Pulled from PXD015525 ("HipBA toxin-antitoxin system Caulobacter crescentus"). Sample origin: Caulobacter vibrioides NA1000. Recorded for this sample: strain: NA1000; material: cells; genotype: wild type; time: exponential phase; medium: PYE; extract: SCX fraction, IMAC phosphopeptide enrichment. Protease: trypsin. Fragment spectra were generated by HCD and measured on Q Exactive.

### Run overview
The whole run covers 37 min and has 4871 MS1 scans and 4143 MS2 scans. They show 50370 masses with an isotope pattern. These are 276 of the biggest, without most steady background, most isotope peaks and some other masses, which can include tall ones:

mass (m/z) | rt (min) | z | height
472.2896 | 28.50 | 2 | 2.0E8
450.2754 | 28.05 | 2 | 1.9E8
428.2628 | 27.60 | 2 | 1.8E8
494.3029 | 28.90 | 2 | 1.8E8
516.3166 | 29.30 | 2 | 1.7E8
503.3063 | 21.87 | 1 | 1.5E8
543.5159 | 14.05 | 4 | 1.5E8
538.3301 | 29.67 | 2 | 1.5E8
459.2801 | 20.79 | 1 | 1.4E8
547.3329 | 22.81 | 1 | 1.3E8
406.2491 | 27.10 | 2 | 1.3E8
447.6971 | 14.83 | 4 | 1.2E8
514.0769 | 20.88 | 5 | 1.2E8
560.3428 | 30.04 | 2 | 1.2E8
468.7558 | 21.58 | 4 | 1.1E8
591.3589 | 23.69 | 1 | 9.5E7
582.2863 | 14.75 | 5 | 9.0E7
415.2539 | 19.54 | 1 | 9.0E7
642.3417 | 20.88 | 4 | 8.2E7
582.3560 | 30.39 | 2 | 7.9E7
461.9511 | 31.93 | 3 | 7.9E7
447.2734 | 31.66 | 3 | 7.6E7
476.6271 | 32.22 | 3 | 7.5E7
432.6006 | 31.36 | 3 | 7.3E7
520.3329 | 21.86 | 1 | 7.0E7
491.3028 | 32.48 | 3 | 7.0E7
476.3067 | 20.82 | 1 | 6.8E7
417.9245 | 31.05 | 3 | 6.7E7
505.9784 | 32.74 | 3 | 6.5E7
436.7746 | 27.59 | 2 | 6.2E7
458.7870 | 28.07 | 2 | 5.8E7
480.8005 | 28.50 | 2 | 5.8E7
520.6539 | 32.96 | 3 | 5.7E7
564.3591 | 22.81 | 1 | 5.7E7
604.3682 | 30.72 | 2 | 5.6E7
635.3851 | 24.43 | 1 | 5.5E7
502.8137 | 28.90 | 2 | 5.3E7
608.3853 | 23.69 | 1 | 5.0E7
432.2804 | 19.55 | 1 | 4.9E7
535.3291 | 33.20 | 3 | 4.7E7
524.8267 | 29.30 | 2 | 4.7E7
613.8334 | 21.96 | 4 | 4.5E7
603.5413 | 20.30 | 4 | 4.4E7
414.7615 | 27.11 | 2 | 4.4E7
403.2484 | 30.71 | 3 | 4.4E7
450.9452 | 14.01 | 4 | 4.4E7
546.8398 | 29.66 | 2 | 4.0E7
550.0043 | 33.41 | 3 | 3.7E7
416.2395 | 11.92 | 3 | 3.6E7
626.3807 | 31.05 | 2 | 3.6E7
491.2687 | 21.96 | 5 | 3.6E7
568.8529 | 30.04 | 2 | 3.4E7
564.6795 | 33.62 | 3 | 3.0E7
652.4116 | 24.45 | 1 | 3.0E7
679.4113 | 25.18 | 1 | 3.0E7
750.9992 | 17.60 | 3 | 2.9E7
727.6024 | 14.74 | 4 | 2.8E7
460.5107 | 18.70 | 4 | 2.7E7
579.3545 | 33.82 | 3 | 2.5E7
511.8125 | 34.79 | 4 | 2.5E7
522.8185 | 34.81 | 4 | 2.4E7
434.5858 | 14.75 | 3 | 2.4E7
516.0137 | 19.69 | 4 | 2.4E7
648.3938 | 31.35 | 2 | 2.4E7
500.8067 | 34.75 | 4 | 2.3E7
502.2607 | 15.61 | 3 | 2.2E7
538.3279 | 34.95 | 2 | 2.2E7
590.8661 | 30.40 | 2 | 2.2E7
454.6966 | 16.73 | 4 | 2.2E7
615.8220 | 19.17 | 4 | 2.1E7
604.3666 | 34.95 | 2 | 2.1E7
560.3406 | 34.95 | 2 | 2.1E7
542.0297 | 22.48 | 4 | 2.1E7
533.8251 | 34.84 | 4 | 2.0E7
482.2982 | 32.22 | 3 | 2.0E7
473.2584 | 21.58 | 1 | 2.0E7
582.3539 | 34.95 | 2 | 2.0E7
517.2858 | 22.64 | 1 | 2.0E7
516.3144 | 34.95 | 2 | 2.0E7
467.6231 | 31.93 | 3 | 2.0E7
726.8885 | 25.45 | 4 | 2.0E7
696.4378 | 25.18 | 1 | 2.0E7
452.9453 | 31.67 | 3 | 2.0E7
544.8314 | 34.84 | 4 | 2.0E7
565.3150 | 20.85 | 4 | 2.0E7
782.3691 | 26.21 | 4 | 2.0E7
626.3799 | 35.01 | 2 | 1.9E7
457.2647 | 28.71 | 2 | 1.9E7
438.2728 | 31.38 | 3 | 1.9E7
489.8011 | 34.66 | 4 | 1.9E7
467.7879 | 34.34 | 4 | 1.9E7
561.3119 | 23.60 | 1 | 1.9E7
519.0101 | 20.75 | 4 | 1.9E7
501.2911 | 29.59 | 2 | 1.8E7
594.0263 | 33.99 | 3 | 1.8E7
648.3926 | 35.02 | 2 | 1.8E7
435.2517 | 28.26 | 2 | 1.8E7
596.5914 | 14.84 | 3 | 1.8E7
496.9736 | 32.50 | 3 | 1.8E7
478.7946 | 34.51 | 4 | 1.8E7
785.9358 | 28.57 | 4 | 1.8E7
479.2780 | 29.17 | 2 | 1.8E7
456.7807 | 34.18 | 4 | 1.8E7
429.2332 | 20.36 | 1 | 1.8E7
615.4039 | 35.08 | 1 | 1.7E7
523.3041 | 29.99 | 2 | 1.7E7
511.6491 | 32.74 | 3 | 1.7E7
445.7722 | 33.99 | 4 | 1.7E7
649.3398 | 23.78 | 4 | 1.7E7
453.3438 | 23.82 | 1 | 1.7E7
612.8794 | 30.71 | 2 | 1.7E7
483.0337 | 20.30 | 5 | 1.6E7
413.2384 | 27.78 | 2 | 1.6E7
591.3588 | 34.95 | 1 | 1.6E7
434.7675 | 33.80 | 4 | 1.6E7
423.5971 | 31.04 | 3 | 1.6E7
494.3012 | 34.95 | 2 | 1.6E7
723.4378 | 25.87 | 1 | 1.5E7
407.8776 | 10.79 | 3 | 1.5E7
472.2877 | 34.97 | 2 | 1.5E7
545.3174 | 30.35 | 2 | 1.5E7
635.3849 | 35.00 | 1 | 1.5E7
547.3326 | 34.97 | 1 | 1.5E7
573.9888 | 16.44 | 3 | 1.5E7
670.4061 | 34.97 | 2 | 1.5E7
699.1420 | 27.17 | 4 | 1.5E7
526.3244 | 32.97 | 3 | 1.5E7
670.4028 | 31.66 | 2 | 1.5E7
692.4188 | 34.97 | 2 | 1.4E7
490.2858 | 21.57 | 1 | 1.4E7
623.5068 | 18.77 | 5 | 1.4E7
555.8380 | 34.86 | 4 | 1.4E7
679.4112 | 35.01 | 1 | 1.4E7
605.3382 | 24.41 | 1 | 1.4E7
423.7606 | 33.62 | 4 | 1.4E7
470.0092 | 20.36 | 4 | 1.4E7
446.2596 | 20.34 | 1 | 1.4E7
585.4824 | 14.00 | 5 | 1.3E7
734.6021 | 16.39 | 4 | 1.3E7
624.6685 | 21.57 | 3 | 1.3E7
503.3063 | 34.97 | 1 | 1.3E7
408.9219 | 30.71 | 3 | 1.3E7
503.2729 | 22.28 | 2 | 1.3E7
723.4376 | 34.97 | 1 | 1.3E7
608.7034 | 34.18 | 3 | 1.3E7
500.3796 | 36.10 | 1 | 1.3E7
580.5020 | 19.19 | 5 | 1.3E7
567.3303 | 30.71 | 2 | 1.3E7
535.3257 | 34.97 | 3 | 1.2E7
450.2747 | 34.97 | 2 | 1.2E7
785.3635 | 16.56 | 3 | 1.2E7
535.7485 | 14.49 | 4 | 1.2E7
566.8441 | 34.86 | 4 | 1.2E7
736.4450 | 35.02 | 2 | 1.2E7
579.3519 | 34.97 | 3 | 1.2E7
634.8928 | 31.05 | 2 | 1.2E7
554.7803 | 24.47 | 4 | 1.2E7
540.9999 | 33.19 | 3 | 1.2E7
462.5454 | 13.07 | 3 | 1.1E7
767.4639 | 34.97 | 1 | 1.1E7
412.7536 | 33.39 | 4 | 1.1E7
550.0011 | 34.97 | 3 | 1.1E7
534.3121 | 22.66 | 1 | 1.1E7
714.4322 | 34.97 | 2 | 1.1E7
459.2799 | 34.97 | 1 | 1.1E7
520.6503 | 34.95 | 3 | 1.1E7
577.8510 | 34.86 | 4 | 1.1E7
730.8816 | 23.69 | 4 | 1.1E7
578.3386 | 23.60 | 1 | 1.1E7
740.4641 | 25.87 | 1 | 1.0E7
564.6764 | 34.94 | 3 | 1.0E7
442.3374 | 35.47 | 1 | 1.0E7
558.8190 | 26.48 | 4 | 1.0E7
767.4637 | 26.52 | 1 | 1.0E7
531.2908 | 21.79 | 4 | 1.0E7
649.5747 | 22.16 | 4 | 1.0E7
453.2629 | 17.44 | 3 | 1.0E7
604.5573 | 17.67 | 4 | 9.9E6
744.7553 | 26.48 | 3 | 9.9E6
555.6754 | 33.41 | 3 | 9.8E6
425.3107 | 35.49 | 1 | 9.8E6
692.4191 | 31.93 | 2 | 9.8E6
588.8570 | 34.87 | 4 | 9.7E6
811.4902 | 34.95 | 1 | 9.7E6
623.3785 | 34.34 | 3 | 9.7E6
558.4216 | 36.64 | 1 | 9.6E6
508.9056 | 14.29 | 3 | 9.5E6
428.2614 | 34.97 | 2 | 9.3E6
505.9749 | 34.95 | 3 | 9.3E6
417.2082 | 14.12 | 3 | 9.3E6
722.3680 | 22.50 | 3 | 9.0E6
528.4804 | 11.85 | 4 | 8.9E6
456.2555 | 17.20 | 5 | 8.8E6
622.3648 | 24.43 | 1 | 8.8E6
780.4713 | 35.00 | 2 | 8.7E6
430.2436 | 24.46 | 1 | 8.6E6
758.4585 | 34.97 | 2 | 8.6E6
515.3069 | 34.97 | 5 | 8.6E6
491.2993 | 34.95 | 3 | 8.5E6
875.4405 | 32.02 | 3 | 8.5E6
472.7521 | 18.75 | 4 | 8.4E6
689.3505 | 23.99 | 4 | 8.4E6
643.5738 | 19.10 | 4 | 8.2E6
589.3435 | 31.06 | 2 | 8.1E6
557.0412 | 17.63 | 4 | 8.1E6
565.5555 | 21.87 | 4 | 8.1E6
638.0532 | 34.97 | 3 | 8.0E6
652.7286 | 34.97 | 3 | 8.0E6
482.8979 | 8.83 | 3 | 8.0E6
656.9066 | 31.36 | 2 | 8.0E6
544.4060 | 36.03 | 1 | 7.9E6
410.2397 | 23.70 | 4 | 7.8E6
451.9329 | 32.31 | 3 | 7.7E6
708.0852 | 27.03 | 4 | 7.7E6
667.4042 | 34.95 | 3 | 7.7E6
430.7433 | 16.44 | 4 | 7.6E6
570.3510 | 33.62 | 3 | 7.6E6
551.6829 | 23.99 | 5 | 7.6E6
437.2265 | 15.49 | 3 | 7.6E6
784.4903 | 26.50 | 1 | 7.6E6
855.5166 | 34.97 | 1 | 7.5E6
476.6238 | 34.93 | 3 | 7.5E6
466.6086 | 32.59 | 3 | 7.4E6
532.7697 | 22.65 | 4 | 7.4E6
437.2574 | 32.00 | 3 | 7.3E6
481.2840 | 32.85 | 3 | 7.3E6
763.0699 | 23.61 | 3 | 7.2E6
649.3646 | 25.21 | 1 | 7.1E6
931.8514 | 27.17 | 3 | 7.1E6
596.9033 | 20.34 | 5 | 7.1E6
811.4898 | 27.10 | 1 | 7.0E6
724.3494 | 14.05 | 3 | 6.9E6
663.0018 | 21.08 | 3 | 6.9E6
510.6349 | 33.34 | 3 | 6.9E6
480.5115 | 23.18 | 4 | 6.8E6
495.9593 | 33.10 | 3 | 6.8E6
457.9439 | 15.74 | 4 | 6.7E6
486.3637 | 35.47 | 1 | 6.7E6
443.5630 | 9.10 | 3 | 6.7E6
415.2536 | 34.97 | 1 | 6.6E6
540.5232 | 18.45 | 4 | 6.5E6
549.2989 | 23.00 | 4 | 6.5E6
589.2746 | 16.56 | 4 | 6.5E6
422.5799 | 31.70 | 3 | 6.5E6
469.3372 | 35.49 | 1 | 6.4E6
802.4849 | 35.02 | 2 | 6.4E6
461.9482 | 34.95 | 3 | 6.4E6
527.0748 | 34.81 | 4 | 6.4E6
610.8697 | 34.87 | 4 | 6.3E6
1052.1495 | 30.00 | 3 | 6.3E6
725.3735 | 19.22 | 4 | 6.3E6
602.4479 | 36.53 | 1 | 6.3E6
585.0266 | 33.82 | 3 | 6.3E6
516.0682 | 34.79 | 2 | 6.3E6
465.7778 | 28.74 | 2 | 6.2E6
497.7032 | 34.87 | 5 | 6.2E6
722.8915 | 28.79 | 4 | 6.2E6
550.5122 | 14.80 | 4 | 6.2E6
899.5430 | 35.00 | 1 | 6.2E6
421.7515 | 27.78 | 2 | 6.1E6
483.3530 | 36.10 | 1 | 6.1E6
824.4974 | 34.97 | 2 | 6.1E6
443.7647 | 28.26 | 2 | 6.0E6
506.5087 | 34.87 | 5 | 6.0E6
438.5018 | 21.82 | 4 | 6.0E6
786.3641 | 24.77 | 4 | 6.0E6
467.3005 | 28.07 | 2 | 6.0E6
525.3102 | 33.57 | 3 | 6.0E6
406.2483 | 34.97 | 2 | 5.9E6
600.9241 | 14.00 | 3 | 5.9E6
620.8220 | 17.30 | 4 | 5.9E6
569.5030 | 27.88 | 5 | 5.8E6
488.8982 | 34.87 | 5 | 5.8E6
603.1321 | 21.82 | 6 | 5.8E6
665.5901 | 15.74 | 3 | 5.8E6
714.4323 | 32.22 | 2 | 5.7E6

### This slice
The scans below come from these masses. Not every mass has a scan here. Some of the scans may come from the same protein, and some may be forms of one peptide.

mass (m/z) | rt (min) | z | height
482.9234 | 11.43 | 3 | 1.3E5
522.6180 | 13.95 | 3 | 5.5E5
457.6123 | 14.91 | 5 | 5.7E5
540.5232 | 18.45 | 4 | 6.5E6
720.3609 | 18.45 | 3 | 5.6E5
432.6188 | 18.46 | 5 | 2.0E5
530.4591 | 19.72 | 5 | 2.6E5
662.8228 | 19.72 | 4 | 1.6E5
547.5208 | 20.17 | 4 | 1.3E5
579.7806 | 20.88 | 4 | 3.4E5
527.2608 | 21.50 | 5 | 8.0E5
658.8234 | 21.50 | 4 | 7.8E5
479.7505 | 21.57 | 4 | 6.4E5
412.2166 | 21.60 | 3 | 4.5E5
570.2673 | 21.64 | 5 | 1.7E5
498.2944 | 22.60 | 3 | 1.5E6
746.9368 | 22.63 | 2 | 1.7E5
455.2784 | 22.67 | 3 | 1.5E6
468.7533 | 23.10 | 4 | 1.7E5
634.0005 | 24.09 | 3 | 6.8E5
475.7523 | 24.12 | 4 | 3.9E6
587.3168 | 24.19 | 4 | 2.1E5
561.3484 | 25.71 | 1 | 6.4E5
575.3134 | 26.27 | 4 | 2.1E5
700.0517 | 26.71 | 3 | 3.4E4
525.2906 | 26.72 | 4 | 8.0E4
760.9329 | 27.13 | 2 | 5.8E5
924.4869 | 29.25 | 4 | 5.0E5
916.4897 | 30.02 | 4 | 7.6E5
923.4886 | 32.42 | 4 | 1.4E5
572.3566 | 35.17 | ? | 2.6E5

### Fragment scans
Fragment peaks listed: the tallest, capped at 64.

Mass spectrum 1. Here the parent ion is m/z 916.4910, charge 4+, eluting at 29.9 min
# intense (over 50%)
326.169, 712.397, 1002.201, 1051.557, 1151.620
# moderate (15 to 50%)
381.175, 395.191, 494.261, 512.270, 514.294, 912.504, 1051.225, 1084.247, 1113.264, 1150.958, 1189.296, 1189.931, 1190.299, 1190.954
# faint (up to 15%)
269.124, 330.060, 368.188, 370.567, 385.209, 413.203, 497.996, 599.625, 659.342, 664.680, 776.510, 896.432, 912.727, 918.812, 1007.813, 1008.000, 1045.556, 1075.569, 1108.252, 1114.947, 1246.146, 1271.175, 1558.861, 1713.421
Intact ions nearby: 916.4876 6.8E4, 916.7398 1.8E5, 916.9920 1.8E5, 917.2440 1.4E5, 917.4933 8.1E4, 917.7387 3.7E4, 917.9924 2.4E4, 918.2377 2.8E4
Putative peptide: PDLSVFPITQRWPAERPDQIQLYSLPTPNGVK
Conf.: fairly high
Matched peaks: 514.294 y5, 712.397 y7, 912.504 y9, 1075.569 y10, 1002.201 y26+++, 1051.225 y27+++, 1084.247 y28+++, 1113.264 y29+++, 1150.958 y30+++, 1189.296 y31+++, 326.169 b3, 413.203 b4, 512.270 b5, 659.342 b6, 395.191 b4-H2O, 494.261 b5-H2O, 385.209 a4, 269.124 internal PNG, 1051.557 y27+++ isotope

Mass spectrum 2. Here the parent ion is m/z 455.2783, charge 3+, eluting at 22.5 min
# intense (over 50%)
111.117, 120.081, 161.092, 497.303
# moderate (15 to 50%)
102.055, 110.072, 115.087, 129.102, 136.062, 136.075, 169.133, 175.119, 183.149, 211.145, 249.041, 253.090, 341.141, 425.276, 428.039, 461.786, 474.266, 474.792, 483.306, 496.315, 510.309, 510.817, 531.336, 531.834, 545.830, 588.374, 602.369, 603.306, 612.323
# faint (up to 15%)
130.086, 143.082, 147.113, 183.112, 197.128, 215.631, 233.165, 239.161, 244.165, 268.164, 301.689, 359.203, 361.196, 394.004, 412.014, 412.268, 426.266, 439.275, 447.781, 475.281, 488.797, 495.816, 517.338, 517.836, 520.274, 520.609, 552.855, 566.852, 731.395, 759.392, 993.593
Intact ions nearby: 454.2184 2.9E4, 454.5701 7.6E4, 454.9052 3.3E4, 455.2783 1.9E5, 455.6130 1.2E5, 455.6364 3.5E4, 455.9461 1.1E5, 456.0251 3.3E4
Putative peptide: LRWKPVAAAPLAA
Conf.: medium
Matched peaks: 161.092 y2, 426.266 b7++, 461.786 b8++, 993.593 b9, 497.303 b9++, 545.830 b10++, 602.369 b11++, 143.082 y2-H2O, 268.164 internal PVA

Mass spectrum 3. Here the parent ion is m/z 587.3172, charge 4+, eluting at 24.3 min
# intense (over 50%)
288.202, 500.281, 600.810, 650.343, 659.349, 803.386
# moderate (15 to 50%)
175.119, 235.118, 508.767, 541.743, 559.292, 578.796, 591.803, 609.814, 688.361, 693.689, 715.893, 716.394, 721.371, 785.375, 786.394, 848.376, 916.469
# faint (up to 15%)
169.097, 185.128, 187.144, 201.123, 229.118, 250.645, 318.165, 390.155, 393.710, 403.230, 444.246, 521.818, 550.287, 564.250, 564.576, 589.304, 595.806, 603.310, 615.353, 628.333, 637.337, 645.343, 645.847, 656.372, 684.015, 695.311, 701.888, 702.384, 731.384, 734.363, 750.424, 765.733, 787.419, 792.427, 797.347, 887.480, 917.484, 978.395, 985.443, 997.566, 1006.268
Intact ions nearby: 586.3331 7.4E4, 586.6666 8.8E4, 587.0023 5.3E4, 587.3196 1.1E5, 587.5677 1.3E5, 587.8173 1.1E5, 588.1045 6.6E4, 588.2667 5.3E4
Putative peptide: RPSPAGALHETTVIIDTSPDLR
Conf.: high
Matched peaks: 175.119 y1, 288.202 y2, 403.230 y3, 500.281 y4, 250.645 y4++, 688.361 y6, 803.386 y7, 916.469 y8, 637.337 b7, 750.424 b8, 887.480 b9, 444.246 b9++, 508.767 b10++, 559.292 b11++, 609.814 b12++, 659.349 b13++, 715.893 b14++, 785.375 y7-H2O, 721.371 y13-H2O++, 550.287 b11-H2O++, 600.810 b12-H2O++, 650.343 b13-H2O++, 169.097 internal PA, 185.128 internal AL, 201.123 internal TV, 229.118 internal ID, 716.394 b14++ isotope

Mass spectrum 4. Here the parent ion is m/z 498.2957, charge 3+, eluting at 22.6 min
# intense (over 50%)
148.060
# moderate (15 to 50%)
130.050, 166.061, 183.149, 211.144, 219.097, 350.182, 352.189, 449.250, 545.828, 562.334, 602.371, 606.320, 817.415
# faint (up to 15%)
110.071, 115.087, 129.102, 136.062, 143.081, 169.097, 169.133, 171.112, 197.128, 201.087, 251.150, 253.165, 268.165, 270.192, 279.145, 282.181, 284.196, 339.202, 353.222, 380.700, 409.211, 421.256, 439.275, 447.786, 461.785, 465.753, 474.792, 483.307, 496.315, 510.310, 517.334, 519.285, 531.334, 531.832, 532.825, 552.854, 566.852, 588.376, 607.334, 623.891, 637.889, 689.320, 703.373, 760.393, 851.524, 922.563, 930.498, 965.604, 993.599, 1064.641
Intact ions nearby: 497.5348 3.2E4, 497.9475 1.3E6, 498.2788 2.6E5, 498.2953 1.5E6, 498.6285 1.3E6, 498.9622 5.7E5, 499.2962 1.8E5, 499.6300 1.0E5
Putative peptide: LRWKPVAAAPLAAE
Conf.: fairly high
Matched peaks: 148.060 y1, 219.097 y2, 270.192 b2, 851.524 b7, 922.563 b8, 461.785 b8++, 993.599 b9, 545.828 b10++, 602.371 b11++, 637.889 b12++, 130.050 y1-H2O, 201.087 y2-H2O, 253.165 b2-NH3, 965.604 a9, 268.165 internal PVA, 282.181 internal APL, 339.202 internal PVAA

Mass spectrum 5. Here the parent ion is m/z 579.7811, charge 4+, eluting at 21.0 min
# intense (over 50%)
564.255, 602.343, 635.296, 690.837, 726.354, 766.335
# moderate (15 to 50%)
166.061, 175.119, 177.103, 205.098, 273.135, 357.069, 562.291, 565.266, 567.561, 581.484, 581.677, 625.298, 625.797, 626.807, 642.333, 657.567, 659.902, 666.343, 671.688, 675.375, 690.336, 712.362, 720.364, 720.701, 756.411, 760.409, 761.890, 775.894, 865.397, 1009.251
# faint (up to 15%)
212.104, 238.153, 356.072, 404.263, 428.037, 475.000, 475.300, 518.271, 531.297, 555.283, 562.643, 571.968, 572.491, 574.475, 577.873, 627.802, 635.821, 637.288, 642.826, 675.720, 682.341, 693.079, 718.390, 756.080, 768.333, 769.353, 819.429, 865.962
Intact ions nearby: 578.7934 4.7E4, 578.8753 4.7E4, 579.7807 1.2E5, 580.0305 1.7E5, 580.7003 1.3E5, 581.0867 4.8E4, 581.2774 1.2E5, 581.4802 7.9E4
Putative peptide: RVFDRYGTGAEQAVMAGNSMR
Conf.: fairly high
Matched peaks: 175.119 y1, 564.255 y5, 635.296 y6, 766.335 y7, 865.397 y8, 518.271 b4, 562.291 b10++, 626.807 b11++, 690.837 b12++, 726.354 b13++, 775.894 b14++, 819.429 b6-H2O

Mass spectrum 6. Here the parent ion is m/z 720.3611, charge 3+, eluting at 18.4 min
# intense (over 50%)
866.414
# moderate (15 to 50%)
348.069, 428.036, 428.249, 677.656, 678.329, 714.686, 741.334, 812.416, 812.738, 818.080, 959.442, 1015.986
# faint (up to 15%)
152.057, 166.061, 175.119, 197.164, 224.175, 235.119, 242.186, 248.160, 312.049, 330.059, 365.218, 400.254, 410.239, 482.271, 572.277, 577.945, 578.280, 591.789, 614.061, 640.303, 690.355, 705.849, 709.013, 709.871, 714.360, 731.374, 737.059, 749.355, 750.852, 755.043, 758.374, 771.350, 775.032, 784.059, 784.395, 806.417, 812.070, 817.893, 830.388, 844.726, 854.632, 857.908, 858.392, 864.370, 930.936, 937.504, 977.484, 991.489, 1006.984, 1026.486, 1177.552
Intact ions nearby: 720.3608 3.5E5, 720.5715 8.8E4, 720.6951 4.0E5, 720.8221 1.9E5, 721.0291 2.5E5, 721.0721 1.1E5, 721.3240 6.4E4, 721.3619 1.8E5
Putative peptide: KLGEPHSIDRLGDASYNMR
Conf.: high
Matched peaks: 175.119 y1, 741.334 y6, 591.789 y10++, 705.849 y12++, 749.355 y13++, 817.893 y14++, 866.414 y15++, 930.936 y16++, 959.442 y17++, 1015.986 y18++, 677.656 y18+++, 242.186 b2, 428.249 b4, 709.871 b13++, 640.303 y11-H2O++, 857.908 y15-NH3++, 1006.984 y18-H2O++, 224.175 b2-H2O, 410.239 b4-H2O, 731.374 b7-H2O, 400.254 a4, 714.360 parent-H2O+++, 714.686 parent-NH3+++, 235.119 internal PH

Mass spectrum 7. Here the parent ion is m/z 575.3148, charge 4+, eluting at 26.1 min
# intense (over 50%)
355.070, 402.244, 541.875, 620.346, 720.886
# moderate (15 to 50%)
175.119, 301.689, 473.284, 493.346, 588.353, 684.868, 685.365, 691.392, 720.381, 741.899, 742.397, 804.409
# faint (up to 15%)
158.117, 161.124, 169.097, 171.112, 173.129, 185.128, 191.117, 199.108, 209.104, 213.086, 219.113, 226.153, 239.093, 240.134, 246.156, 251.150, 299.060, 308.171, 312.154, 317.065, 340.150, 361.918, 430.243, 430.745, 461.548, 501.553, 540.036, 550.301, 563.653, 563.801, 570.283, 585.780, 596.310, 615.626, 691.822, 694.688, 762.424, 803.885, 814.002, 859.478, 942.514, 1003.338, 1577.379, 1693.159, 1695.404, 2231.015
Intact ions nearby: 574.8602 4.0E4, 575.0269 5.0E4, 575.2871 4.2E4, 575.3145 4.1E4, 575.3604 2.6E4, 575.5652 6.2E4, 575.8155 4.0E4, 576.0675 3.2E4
Putative peptide: HAVIEAAHLPSLEAPAAFAGAVR
Conf.: high
Matched peaks: 175.119 y1, 402.244 y4, 473.284 y5, 620.346 y6, 691.392 y7, 762.424 y8, 859.478 y9, 430.243 y9++, 209.104 b2, 308.171 b3, 550.301 b5, 942.514 b9, 563.801 b11++, 684.868 b13++, 720.381 b14++, 240.134 internal APA, 685.365 b13++ isotope, 720.886 b14++ isotope

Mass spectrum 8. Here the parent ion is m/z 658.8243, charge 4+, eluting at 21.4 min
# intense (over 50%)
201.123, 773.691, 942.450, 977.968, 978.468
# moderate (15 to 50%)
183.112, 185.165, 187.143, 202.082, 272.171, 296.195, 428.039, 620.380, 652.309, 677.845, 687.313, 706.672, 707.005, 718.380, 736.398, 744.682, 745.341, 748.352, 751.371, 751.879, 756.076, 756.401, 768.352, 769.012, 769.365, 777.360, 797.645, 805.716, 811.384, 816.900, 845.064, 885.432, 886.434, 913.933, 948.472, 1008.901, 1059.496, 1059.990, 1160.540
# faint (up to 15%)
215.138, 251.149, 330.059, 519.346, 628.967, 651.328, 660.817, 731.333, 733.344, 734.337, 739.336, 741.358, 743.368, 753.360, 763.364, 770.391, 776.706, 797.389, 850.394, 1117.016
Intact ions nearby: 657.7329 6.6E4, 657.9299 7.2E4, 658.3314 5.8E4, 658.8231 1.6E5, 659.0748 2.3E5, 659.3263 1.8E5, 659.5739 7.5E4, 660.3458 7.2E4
Putative peptide: VTLSNYAGGHMFYSRPDSGAAFRK
Conf.: high
Matched peaks: 736.398 y7, 948.472 y9, 677.845 y12++, 751.371 y13++, 816.900 y14++, 885.432 y15++, 913.933 y16++, 942.450 y17++, 977.968 y18++, 652.309 y18+++, 1059.496 y19++, 706.672 y19+++, 744.682 y20+++, 773.691 y21+++, 811.384 y22+++, 845.064 y23+++, 201.123 b2, 777.360 b22+++, 183.112 b2-H2O, 296.195 b3-H2O, 187.143 internal TL-CO, 202.082 internal SN, 215.138 internal TL, 707.005 y19+++ isotope, 751.879 y13++ isotope, 978.468 y18++ isotope, 1059.990 y19++ isotope

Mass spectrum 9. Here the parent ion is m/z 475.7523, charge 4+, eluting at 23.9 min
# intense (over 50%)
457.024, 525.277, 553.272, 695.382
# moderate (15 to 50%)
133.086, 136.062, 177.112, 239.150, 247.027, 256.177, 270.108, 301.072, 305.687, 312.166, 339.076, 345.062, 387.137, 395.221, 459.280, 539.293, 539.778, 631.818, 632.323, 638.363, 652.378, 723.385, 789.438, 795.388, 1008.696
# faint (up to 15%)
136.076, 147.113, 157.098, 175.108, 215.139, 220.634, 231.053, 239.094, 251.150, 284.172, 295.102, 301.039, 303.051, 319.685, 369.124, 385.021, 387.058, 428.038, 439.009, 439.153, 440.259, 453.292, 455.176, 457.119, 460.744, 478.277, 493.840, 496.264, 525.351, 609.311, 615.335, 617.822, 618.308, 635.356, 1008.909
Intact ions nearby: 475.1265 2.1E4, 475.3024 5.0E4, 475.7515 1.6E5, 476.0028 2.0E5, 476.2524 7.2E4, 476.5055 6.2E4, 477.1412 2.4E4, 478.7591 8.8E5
Putative peptide: unassigned

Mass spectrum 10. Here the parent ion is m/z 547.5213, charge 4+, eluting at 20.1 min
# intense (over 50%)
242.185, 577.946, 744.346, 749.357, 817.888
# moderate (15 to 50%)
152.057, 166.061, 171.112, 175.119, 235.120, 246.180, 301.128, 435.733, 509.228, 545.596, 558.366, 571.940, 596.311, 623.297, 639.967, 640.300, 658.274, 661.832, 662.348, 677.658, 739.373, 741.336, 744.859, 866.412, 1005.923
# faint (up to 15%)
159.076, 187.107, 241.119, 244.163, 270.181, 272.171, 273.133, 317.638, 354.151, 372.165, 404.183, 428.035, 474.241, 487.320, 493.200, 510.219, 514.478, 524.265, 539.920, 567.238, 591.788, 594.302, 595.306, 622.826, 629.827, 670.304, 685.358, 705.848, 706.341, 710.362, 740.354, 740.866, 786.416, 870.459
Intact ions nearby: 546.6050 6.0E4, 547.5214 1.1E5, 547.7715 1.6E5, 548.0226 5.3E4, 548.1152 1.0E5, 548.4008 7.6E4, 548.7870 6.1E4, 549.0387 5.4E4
Putative peptide: K[Formyl]LGEPHSIDRLGDASYNMR
Conf.: low
Alternative assignments: [Formyl]-KLGEPHSIDRLGDASYNMR - very low
Too few site-determining ions to place the modification firmly.
Matched peaks (first sequence): 175.119 y1, 670.304 y5, 741.336 y6, 591.788 y10++, 705.848 y12++, 749.357 y13++, 817.888 y14++, 545.596 y14+++, 866.412 y15++, 577.946 y15+++, 639.967 y17+++, 677.658 y18+++, 270.181 b2, 640.300 y11-H2O++, 740.354 y13-H2O++, 242.185 a2, 159.076 internal AS, 171.112 internal LG, 235.120 internal PH

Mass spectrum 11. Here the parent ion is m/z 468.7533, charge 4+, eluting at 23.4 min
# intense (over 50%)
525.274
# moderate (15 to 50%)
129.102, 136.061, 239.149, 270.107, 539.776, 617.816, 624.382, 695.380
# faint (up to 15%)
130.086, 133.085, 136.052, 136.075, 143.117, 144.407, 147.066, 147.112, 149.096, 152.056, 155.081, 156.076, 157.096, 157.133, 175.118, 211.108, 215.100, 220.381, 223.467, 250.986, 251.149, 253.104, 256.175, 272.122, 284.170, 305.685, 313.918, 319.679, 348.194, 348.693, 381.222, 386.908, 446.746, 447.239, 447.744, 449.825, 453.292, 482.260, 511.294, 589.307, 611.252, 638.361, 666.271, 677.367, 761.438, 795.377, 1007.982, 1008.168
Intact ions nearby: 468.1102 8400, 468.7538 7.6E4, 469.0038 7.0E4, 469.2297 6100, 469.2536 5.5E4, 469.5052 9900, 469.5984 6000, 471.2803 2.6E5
Putative peptide: VRPGDLGVDAMHINLHK
Conf.: high
Matched peaks: 147.112 y1, 284.170 y2, 511.294 y4, 624.382 y5, 761.438 y6, 381.222 y6++, 446.746 y7++, 482.260 y8++, 539.776 y9++, 589.307 y10++, 617.816 y11++, 256.175 b2, 525.274 b5, 638.361 b6, 319.679 b6++, 695.380 b7, 348.194 b7++, 129.102 y1-H2O, 130.086 y1-NH3, 239.149 b2-NH3, 677.367 b7-H2O, 155.081 internal PG, 157.096 internal GV, 215.100 internal VD, 251.149 internal HI, 270.107 internal PGD, 272.122 internal GVD

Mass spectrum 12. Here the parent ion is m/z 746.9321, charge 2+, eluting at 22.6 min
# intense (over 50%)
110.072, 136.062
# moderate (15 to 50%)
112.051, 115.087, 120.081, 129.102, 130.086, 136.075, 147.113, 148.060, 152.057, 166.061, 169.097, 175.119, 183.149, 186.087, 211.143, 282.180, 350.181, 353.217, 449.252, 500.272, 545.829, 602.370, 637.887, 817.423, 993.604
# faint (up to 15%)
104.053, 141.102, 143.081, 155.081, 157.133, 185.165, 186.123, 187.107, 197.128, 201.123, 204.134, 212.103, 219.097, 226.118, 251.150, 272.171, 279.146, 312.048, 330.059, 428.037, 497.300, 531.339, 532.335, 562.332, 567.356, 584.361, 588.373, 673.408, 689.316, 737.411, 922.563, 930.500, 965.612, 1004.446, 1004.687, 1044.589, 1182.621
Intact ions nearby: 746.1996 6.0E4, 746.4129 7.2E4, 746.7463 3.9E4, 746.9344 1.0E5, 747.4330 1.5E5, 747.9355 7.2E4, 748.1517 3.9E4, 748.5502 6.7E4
Same neutral mass as scan 4, at another charge and at about the same time. The peaks in common include that scan's b8, b9, b10++, b11++, b12++, y1 and y2.
Putative peptide: LRWKPVAAAPLAAE
Conf.: high
Matched peaks: 148.060 y1, 219.097 y2, 500.272 y5, 584.361 b4, 922.563 b8, 993.604 b9, 497.300 b9++, 545.829 b10++, 602.370 b11++, 637.887 b12++, 673.408 b13++

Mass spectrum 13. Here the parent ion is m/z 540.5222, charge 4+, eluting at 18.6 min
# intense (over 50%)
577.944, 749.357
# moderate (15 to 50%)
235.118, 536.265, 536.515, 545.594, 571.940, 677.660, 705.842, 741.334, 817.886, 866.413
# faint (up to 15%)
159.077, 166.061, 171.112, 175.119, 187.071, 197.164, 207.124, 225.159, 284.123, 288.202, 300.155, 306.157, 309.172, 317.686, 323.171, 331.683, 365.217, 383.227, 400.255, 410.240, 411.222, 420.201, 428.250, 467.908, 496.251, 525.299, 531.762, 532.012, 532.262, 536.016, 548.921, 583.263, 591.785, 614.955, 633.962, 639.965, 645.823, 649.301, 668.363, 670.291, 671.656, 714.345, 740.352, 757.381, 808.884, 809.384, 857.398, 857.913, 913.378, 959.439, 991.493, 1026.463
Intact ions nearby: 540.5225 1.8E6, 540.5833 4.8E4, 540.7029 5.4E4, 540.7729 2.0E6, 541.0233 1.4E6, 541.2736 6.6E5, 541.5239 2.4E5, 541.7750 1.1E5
The same neutral mass as scan 6, at another charge and at about the same time. The peaks in common include scan 6's y6, y10++, y12++, y13++, y14++, y15++, y17++ and y18+++.
Putative peptide: KLGEPHSIDRLGDASYNMR
Conf.: high
Matched peaks: 175.119 y1, 306.157 y2, 420.201 y3, 583.263 y4, 670.291 y5, 741.334 y6, 913.378 y8, 1026.463 y9, 591.785 y10++, 649.301 y11++, 705.842 y12++, 749.357 y13++, 817.886 y14++, 545.594 y14+++, 866.413 y15++, 577.944 y15+++, 959.439 y17++, 639.965 y17+++, 677.660 y18+++, 428.250 b4, 525.299 b5, 331.683 b6++, 740.352 y13-H2O++, 808.884 y14-H2O++, 225.159 b2-NH3, 410.240 b4-H2O, 411.222 b4-NH3, 323.171 b6-NH3++, 400.255 a4, 536.016 parent-H2O++++, 536.265 parent-NH3++++, 159.077 internal AS, 171.112 internal LG, 187.071 internal GE, 207.124 internal PH-CO, 235.118 internal PH, 284.123 internal GEP, 300.155 internal LGE, 536.515 parent-NH3++++ isotope, 809.384 y14-H2O++ isotope

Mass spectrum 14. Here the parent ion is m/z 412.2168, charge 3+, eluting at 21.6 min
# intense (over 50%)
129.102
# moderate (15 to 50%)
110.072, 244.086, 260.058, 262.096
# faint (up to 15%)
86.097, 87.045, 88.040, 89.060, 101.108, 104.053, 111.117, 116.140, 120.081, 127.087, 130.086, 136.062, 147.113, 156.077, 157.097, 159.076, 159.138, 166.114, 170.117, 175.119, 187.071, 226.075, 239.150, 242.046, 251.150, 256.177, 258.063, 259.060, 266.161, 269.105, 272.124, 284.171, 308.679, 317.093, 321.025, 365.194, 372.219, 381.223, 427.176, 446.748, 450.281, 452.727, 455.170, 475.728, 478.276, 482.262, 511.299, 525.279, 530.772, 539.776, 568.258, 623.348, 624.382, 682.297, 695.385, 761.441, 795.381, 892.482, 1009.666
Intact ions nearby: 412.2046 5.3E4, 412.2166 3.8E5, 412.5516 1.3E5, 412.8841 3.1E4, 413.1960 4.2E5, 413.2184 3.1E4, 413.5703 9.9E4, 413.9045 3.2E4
Compared with scan 11, this peptide measures about 637.36 Da lighter. Recurring here: scan 11's y2, y4, y5, y6, y6++, y7++, y8++ and y9++.
Putative peptide: GVDAMHINLHK
Conf.: high
Matched peaks: 147.113 y1, 284.171 y2, 511.299 y4, 624.382 y5, 761.441 y6, 381.223 y6++, 892.482 y7, 446.748 y7++, 482.262 y8++, 539.776 y9++, 157.097 b2, 272.124 b3, 130.086 y1-NH3, 266.161 y2-H2O, 530.772 y9-H2O++, 129.102 a2, 159.076 internal DA-CO, 187.071 internal DA, 251.150 internal HI, 269.105 internal MH, 365.194 internal HIN, 455.170 internal DAMH, 478.276 internal HINL, 86.097 immonium L/I, 88.040 immonium D, 101.108 immonium K, 104.053 immonium M, 110.072 immonium H

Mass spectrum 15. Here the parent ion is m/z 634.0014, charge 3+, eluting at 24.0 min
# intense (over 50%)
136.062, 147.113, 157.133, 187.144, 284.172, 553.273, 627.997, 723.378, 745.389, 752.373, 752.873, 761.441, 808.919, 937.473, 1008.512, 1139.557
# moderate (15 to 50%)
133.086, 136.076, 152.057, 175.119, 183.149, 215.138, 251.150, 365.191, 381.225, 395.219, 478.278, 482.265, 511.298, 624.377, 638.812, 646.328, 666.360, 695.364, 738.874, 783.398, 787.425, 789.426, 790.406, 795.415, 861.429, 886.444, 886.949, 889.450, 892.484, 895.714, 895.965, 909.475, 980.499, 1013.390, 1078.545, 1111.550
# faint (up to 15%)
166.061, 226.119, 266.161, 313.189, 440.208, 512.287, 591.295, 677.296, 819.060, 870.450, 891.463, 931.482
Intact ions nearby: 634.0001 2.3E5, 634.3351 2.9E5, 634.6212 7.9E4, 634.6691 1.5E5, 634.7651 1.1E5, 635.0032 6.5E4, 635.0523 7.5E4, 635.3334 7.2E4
Compared with scan 11, the neutral mass is about 28.00 Da heavier. Recurring here: that scan's y1, y4, y5, y6 and y8++. Shifted by that mass: scan 11's b2 to 284.172, b5 to 553.273, b6 to 666.360, b7 to 723.378.
Putative peptide: [Formyl]-VRPGDLGVDAMHINLHK
Conf.: low
Matched peaks: 147.113 y1, 511.298 y4, 624.377 y5, 761.441 y6, 892.484 y7, 482.265 y8++, 1078.545 y9, 284.172 b2, 381.225 b3, 553.273 b5, 666.360 b6, 723.378 b7, 937.473 b9, 1008.512 b10, 1139.557 b11, 638.812 b12++, 752.373 b14++, 808.919 b15++, 266.161 b2-H2O, 909.475 a9, 1111.550 a11, 627.997 parent-H2O+++, 251.150 internal HI, 365.191 internal HIN, 478.278 internal HINL, 752.873 b14++ isotope

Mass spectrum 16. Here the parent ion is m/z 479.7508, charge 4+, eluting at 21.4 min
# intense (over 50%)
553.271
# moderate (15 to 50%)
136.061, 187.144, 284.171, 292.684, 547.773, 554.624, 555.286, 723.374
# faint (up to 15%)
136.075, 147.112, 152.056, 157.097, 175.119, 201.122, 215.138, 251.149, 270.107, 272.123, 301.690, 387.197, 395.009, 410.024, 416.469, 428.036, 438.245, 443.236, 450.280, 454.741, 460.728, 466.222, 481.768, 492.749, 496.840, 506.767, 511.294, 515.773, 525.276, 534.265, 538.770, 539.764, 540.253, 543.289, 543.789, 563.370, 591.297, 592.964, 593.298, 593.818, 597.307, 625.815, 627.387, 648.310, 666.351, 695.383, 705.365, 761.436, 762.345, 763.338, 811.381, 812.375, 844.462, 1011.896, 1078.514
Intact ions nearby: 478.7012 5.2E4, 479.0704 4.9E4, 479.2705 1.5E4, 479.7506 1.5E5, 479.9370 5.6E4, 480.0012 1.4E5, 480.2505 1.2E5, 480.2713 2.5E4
Compared with scan 11, this peptide measures about 43.99 Da heavier. Recurring here: scan 11's y1, y4 and y6.
Putative peptide: [Formyl]-VRPGDLGVDAM[Oxidation]HINLHK
Conf.: fairly high
Matched peaks: 147.112 y1, 511.294 y4, 761.436 y6, 454.741 y7++, 547.773 y9++, 597.307 y10++, 625.815 y11++, 284.171 b2, 438.245 b4, 553.271 b5, 666.351 b6, 723.374 b7, 515.773 y9-CH4SO++, 538.770 y9-H2O++, 593.818 y11-CH4SO++, 705.365 b7-H2O, 460.728 b9-NH3++, 525.276 a5, 695.383 a7, 157.097 internal GV, 251.149 internal HI, 270.107 internal PGD, 272.123 internal GVD

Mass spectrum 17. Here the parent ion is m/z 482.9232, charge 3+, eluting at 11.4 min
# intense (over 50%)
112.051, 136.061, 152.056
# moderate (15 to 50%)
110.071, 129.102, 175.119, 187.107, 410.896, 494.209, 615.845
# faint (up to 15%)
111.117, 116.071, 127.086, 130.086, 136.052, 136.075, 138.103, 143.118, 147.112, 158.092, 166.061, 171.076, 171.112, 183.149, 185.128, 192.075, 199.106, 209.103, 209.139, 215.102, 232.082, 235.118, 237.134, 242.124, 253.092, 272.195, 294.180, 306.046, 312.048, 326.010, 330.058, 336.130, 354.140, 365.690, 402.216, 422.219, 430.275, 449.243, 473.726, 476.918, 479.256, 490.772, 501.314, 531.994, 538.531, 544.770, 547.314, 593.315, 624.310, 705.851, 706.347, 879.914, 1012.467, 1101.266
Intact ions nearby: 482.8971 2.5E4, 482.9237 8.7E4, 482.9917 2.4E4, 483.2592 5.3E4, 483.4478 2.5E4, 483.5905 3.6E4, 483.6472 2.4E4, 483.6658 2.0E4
Putative peptide: TDHLRAHDAALAR
Conf.: high
Matched peaks: 175.119 y1, 430.275 y4, 501.314 y5, 490.772 y9++, 547.314 y10++, 615.845 y11++, 410.896 y11+++, 449.243 y12+++, 354.140 b3, 473.726 b8++, 544.770 b10++, 158.092 y1-NH3, 336.130 b3-H2O, 476.918 parent-H2O+++, 110.071 immonium H

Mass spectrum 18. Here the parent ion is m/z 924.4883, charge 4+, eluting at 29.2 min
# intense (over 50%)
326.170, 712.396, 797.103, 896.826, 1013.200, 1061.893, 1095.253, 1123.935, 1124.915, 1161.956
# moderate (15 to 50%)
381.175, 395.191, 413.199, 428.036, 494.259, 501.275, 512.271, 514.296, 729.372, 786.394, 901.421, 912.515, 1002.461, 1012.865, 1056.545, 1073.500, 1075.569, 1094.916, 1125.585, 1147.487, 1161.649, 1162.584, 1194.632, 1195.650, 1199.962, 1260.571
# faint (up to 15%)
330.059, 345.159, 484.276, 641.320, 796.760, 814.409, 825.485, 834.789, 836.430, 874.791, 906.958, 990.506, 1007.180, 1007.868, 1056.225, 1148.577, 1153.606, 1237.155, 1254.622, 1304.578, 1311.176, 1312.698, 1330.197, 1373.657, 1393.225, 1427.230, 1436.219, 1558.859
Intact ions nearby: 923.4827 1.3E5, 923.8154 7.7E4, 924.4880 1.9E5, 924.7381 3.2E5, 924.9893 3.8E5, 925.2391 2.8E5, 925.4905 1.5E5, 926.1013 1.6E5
Putative peptide: PDLSVFPITQRW[Dioxidation]PAERPDQIQLYSLPTPNGVK
Conf.: very low
Matched peaks: 514.296 y5, 712.396 y7, 825.485 y8, 912.515 y9, 1075.569 y10, 814.409 y21+++, 1012.865 y26+++, 1061.893 y27+++, 1094.916 y28+++, 1123.935 y29+++, 1199.962 y31+++, 326.170 b3, 413.199 b4, 512.271 b5, 836.430 b21+++, 395.191 b4-H2O, 494.259 b5-H2O, 641.320 b6-H2O, 1427.230 b24-NH3++, 484.276 a5, 1013.200 y26+++ isotope, 1095.253 y28+++ isotope

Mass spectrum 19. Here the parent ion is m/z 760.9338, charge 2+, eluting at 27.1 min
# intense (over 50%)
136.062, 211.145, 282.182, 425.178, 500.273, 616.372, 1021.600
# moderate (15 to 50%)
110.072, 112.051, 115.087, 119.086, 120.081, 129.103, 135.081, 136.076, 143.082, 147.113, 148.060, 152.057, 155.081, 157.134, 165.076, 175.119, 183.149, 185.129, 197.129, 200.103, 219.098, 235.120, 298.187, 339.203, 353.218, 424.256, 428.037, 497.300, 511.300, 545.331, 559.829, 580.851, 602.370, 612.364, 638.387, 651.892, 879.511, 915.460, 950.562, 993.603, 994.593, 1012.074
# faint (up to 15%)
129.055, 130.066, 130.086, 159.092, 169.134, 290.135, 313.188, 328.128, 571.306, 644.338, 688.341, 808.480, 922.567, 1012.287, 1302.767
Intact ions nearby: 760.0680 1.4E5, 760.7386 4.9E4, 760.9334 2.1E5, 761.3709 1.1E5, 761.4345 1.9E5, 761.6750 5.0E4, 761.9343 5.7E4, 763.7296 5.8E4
Putative peptide: [Formyl]-LRWKPVAAAPLAAE
Conf.: very low
Matched peaks: 148.060 y1, 219.098 y2, 290.135 y3, 500.273 y5, 571.306 y6, 298.187 b2, 612.364 b4, 808.480 b6, 879.511 b7, 950.562 b8, 1021.600 b9, 511.300 b9++, 559.829 b10++, 616.372 b11++, 1302.767 b12, 651.892 b12++, 922.567 a8, 993.603 a9, 282.182 internal APL, 313.188 internal VAAA, 339.203 internal PVAA, 353.218 internal AAPL, 159.092 immonium W

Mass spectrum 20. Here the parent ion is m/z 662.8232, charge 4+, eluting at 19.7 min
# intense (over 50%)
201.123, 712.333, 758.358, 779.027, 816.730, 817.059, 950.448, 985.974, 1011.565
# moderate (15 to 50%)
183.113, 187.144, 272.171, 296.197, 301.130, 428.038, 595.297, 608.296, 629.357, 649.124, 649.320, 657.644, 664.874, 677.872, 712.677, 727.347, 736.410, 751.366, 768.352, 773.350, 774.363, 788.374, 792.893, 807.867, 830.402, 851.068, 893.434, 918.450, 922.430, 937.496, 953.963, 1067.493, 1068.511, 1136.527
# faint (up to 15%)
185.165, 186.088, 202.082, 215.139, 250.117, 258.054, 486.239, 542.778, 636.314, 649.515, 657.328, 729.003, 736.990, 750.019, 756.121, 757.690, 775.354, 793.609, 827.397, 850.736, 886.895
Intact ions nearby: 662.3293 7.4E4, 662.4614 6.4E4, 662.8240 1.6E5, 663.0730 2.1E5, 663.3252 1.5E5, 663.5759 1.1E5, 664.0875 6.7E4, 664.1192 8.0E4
Compared with scan 8, the neutral mass is about 16.00 Da heavier. The peaks in common include scan 8's b2, y7 and y13++. Moved by the same mass, divided by the ion's charge: scan 8's y15++ to 893.434, y17++ to 950.448, y18++ to 985.974, y18+++ to 657.644, y19++ to 1067.493.
Putative peptide: VTLSNYAGGHM[Oxidation]FYSRPDSGAAFRK
Conf.: fairly high
Matched peaks: 736.410 y7, 751.366 y13++, 893.434 y15++, 950.448 y17++, 985.974 y18++, 657.644 y18+++, 1067.493 y19++, 750.019 y20+++, 779.027 y21+++, 816.730 y22+++, 201.123 b2, 918.450 y17-CH4SO++, 953.963 y18-CH4SO++, 183.113 b2-H2O, 296.197 b3-H2O, 186.088 internal AGG, 817.059 y22+++ isotope

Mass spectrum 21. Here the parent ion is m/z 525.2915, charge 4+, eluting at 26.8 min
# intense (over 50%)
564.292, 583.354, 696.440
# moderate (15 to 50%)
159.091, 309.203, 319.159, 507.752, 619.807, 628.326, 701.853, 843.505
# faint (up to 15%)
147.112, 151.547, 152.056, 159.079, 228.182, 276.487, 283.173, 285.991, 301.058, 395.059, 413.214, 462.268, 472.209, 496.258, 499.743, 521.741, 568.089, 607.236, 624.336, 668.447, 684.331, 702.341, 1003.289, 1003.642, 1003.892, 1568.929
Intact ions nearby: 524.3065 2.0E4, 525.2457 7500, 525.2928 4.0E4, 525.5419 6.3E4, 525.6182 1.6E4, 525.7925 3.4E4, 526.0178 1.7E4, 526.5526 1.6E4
Putative peptide: IRIEALFQLGRGPQAEGDK
Conf.: fairly high
Matched peaks: 147.112 y1, 319.159 y3, 507.752 y10++, 564.292 y11++, 628.326 y12++, 701.853 y13++, 583.354 b5, 696.440 b6, 843.505 b7, 619.807 y12-NH3++, 283.173 b5-H2O++, 668.447 a6

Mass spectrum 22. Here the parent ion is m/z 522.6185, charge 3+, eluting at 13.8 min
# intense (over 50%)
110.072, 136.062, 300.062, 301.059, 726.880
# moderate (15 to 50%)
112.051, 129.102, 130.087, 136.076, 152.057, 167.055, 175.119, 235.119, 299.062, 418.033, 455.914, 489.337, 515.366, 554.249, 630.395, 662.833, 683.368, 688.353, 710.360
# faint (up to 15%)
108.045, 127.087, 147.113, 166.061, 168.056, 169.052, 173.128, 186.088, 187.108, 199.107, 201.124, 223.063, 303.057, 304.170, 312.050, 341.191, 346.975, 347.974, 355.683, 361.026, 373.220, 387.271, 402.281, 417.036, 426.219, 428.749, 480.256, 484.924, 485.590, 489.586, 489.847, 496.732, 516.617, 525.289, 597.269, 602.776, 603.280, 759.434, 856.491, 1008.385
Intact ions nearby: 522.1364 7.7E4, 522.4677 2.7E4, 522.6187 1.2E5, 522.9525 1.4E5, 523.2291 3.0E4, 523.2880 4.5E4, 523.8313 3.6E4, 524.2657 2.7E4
Putative peptide: ISHRDTPEDLVRK
Conf.: high
Matched peaks: 147.113 y1, 402.281 y3, 515.366 y4, 630.395 y5, 759.434 y6, 856.491 y7, 428.749 y7++, 683.368 y11++, 455.914 y11+++, 726.880 y12++, 484.924 y12+++, 201.124 b2, 710.360 b6, 355.683 b6++, 129.102 y1-H2O, 130.087 y1-NH3, 173.128 a2, 516.617 parent-H2O+++, 110.072 immonium H

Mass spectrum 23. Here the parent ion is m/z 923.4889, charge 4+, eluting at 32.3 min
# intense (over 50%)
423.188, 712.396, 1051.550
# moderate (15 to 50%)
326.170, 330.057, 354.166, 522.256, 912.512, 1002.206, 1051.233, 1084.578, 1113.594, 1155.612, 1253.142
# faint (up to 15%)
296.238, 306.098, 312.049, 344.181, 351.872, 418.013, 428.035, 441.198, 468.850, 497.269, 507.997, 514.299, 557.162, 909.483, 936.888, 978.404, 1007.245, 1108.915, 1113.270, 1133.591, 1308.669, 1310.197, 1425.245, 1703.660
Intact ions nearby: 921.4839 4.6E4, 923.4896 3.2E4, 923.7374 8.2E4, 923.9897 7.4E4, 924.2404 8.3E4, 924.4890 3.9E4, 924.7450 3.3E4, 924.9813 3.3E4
Putative peptide: [Formyl]-PDLSVFPITQRWPAERPDQIQLYSLPTPNGVK
Conf.: low
Matched peaks: 514.299 y5, 712.396 y7, 912.512 y9, 1002.206 y26+++, 1051.233 y27+++, 1113.270 y29+++, 354.166 b3, 441.198 b4, 1308.669 b22++, 497.269 y5-NH3, 423.188 b4-H2O, 522.256 b5-H2O, 326.170 a3

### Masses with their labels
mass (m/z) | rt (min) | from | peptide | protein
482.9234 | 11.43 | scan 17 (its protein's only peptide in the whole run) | TDHLRAHDAALAR | Dihydrofolate synthase/folylpolyglutamate synthase (A0A0H3CDY1) (rests on one peptide)
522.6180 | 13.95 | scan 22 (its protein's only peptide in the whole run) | ISHRDTPEDLVRK | purU (rests on one peptide)
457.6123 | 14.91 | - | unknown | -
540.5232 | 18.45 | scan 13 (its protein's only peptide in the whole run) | KLGEPHSIDRLGDASYNMR | sdpA (rests on one peptide)
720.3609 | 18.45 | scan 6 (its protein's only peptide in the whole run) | KLGEPHSIDRLGDASYNMR | sdpA (rests on one peptide)
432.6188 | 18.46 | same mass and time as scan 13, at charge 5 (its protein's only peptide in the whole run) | KLGEPHSIDRLGDASYNMR | sdpA (rests on one peptide)
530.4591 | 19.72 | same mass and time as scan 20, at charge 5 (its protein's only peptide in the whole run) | VTLSNYAGGHM[Oxidation]FYSRPDSGAAFRK | Carboxypeptidase S1 (A0A0H3CDB9) (rests on one peptide)
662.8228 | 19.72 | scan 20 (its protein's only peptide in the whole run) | VTLSNYAGGHM[Oxidation]FYSRPDSGAAFRK | Carboxypeptidase S1 (A0A0H3CDB9) (rests on one peptide)
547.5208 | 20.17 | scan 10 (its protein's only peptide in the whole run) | K[Formyl]LGEPHSIDRLGDASYNMR (only a guess) | sdpA, if the peptide is right (rests on one peptide)
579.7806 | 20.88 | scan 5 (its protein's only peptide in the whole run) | RVFDRYGTGAEQAVMAGNSMR | HAD superfamily hydrolase (A0A0H3CAA1) (rests on one peptide)
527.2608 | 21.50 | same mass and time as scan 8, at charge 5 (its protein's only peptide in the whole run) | VTLSNYAGGHMFYSRPDSGAAFRK | Carboxypeptidase S1 (A0A0H3CDB9) (rests on one peptide)
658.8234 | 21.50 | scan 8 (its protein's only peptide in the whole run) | VTLSNYAGGHMFYSRPDSGAAFRK | Carboxypeptidase S1 (A0A0H3CDB9) (rests on one peptide)
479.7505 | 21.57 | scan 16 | [Formyl]-VRPGDLGVDAM[Oxidation]HINLHK | gcvPB
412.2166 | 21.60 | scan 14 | GVDAMHINLHK | gcvPB
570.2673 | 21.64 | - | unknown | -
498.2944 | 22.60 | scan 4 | LRWKPVAAAPLAAE | gcvPB
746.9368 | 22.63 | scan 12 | LRWKPVAAAPLAAE | gcvPB
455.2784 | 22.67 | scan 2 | LRWKPVAAAPLAA (uncertain) | gcvPB, if the peptide is right
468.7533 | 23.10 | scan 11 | VRPGDLGVDAMHINLHK | gcvPB
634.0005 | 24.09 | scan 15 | [Formyl]-VRPGDLGVDAMHINLHK (uncertain) | gcvPB, if the peptide is right
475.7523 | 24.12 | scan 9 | unknown | -
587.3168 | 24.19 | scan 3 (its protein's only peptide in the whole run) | RPSPAGALHETTVIIDTSPDLR | Metal-dependent hydrolase (A0A0H3C7N9) (rests on one peptide)
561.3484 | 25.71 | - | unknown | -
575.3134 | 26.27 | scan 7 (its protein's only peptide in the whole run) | HAVIEAAHLPSLEAPAAFAGAVR | 3-oxoadipate enol-lactonase/4-carboxymuconolactone decarboxylase (A0A0H3C984) (rests on one peptide)
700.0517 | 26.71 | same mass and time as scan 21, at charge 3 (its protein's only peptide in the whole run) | IRIEALFQLGRGPQAEGDK | Tat pathway signal sequence domain protein (A0A0H3ID02) (rests on one peptide)
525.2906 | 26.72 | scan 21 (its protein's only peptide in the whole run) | IRIEALFQLGRGPQAEGDK | Tat pathway signal sequence domain protein (A0A0H3ID02) (rests on one peptide)
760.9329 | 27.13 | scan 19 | [Formyl]-LRWKPVAAAPLAAE (only a guess) | gcvPB, if the peptide is right
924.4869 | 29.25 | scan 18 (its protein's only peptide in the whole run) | PDLSVFPITQRW[Dioxidation]PAERPDQIQLYSLPTPNGVK (only a guess) | Glutathione S-transferase (A0A0H3C976), if the peptide is right (rests on one peptide)
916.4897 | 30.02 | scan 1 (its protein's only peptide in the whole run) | PDLSVFPITQRWPAERPDQIQLYSLPTPNGVK | Glutathione S-transferase (A0A0H3C976) (rests on one peptide)
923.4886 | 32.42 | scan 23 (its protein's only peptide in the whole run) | [Formyl]-PDLSVFPITQRWPAERPDQIQLYSLPTPNGVK (only a guess) | Glutathione S-transferase (A0A0H3C976), if the peptide is right (rests on one peptide)
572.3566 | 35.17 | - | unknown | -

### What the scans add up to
- Scans 4, 11, 12, 14 and 16: 3 peptides of Probable glycine dehydrogenase (decarboxylating) subunit 2 (gcvPB, Q9A354). These scans cover residues 280-296 and 511-524 of its 524 residues. Scans 2, 15 and 19 may belong here too.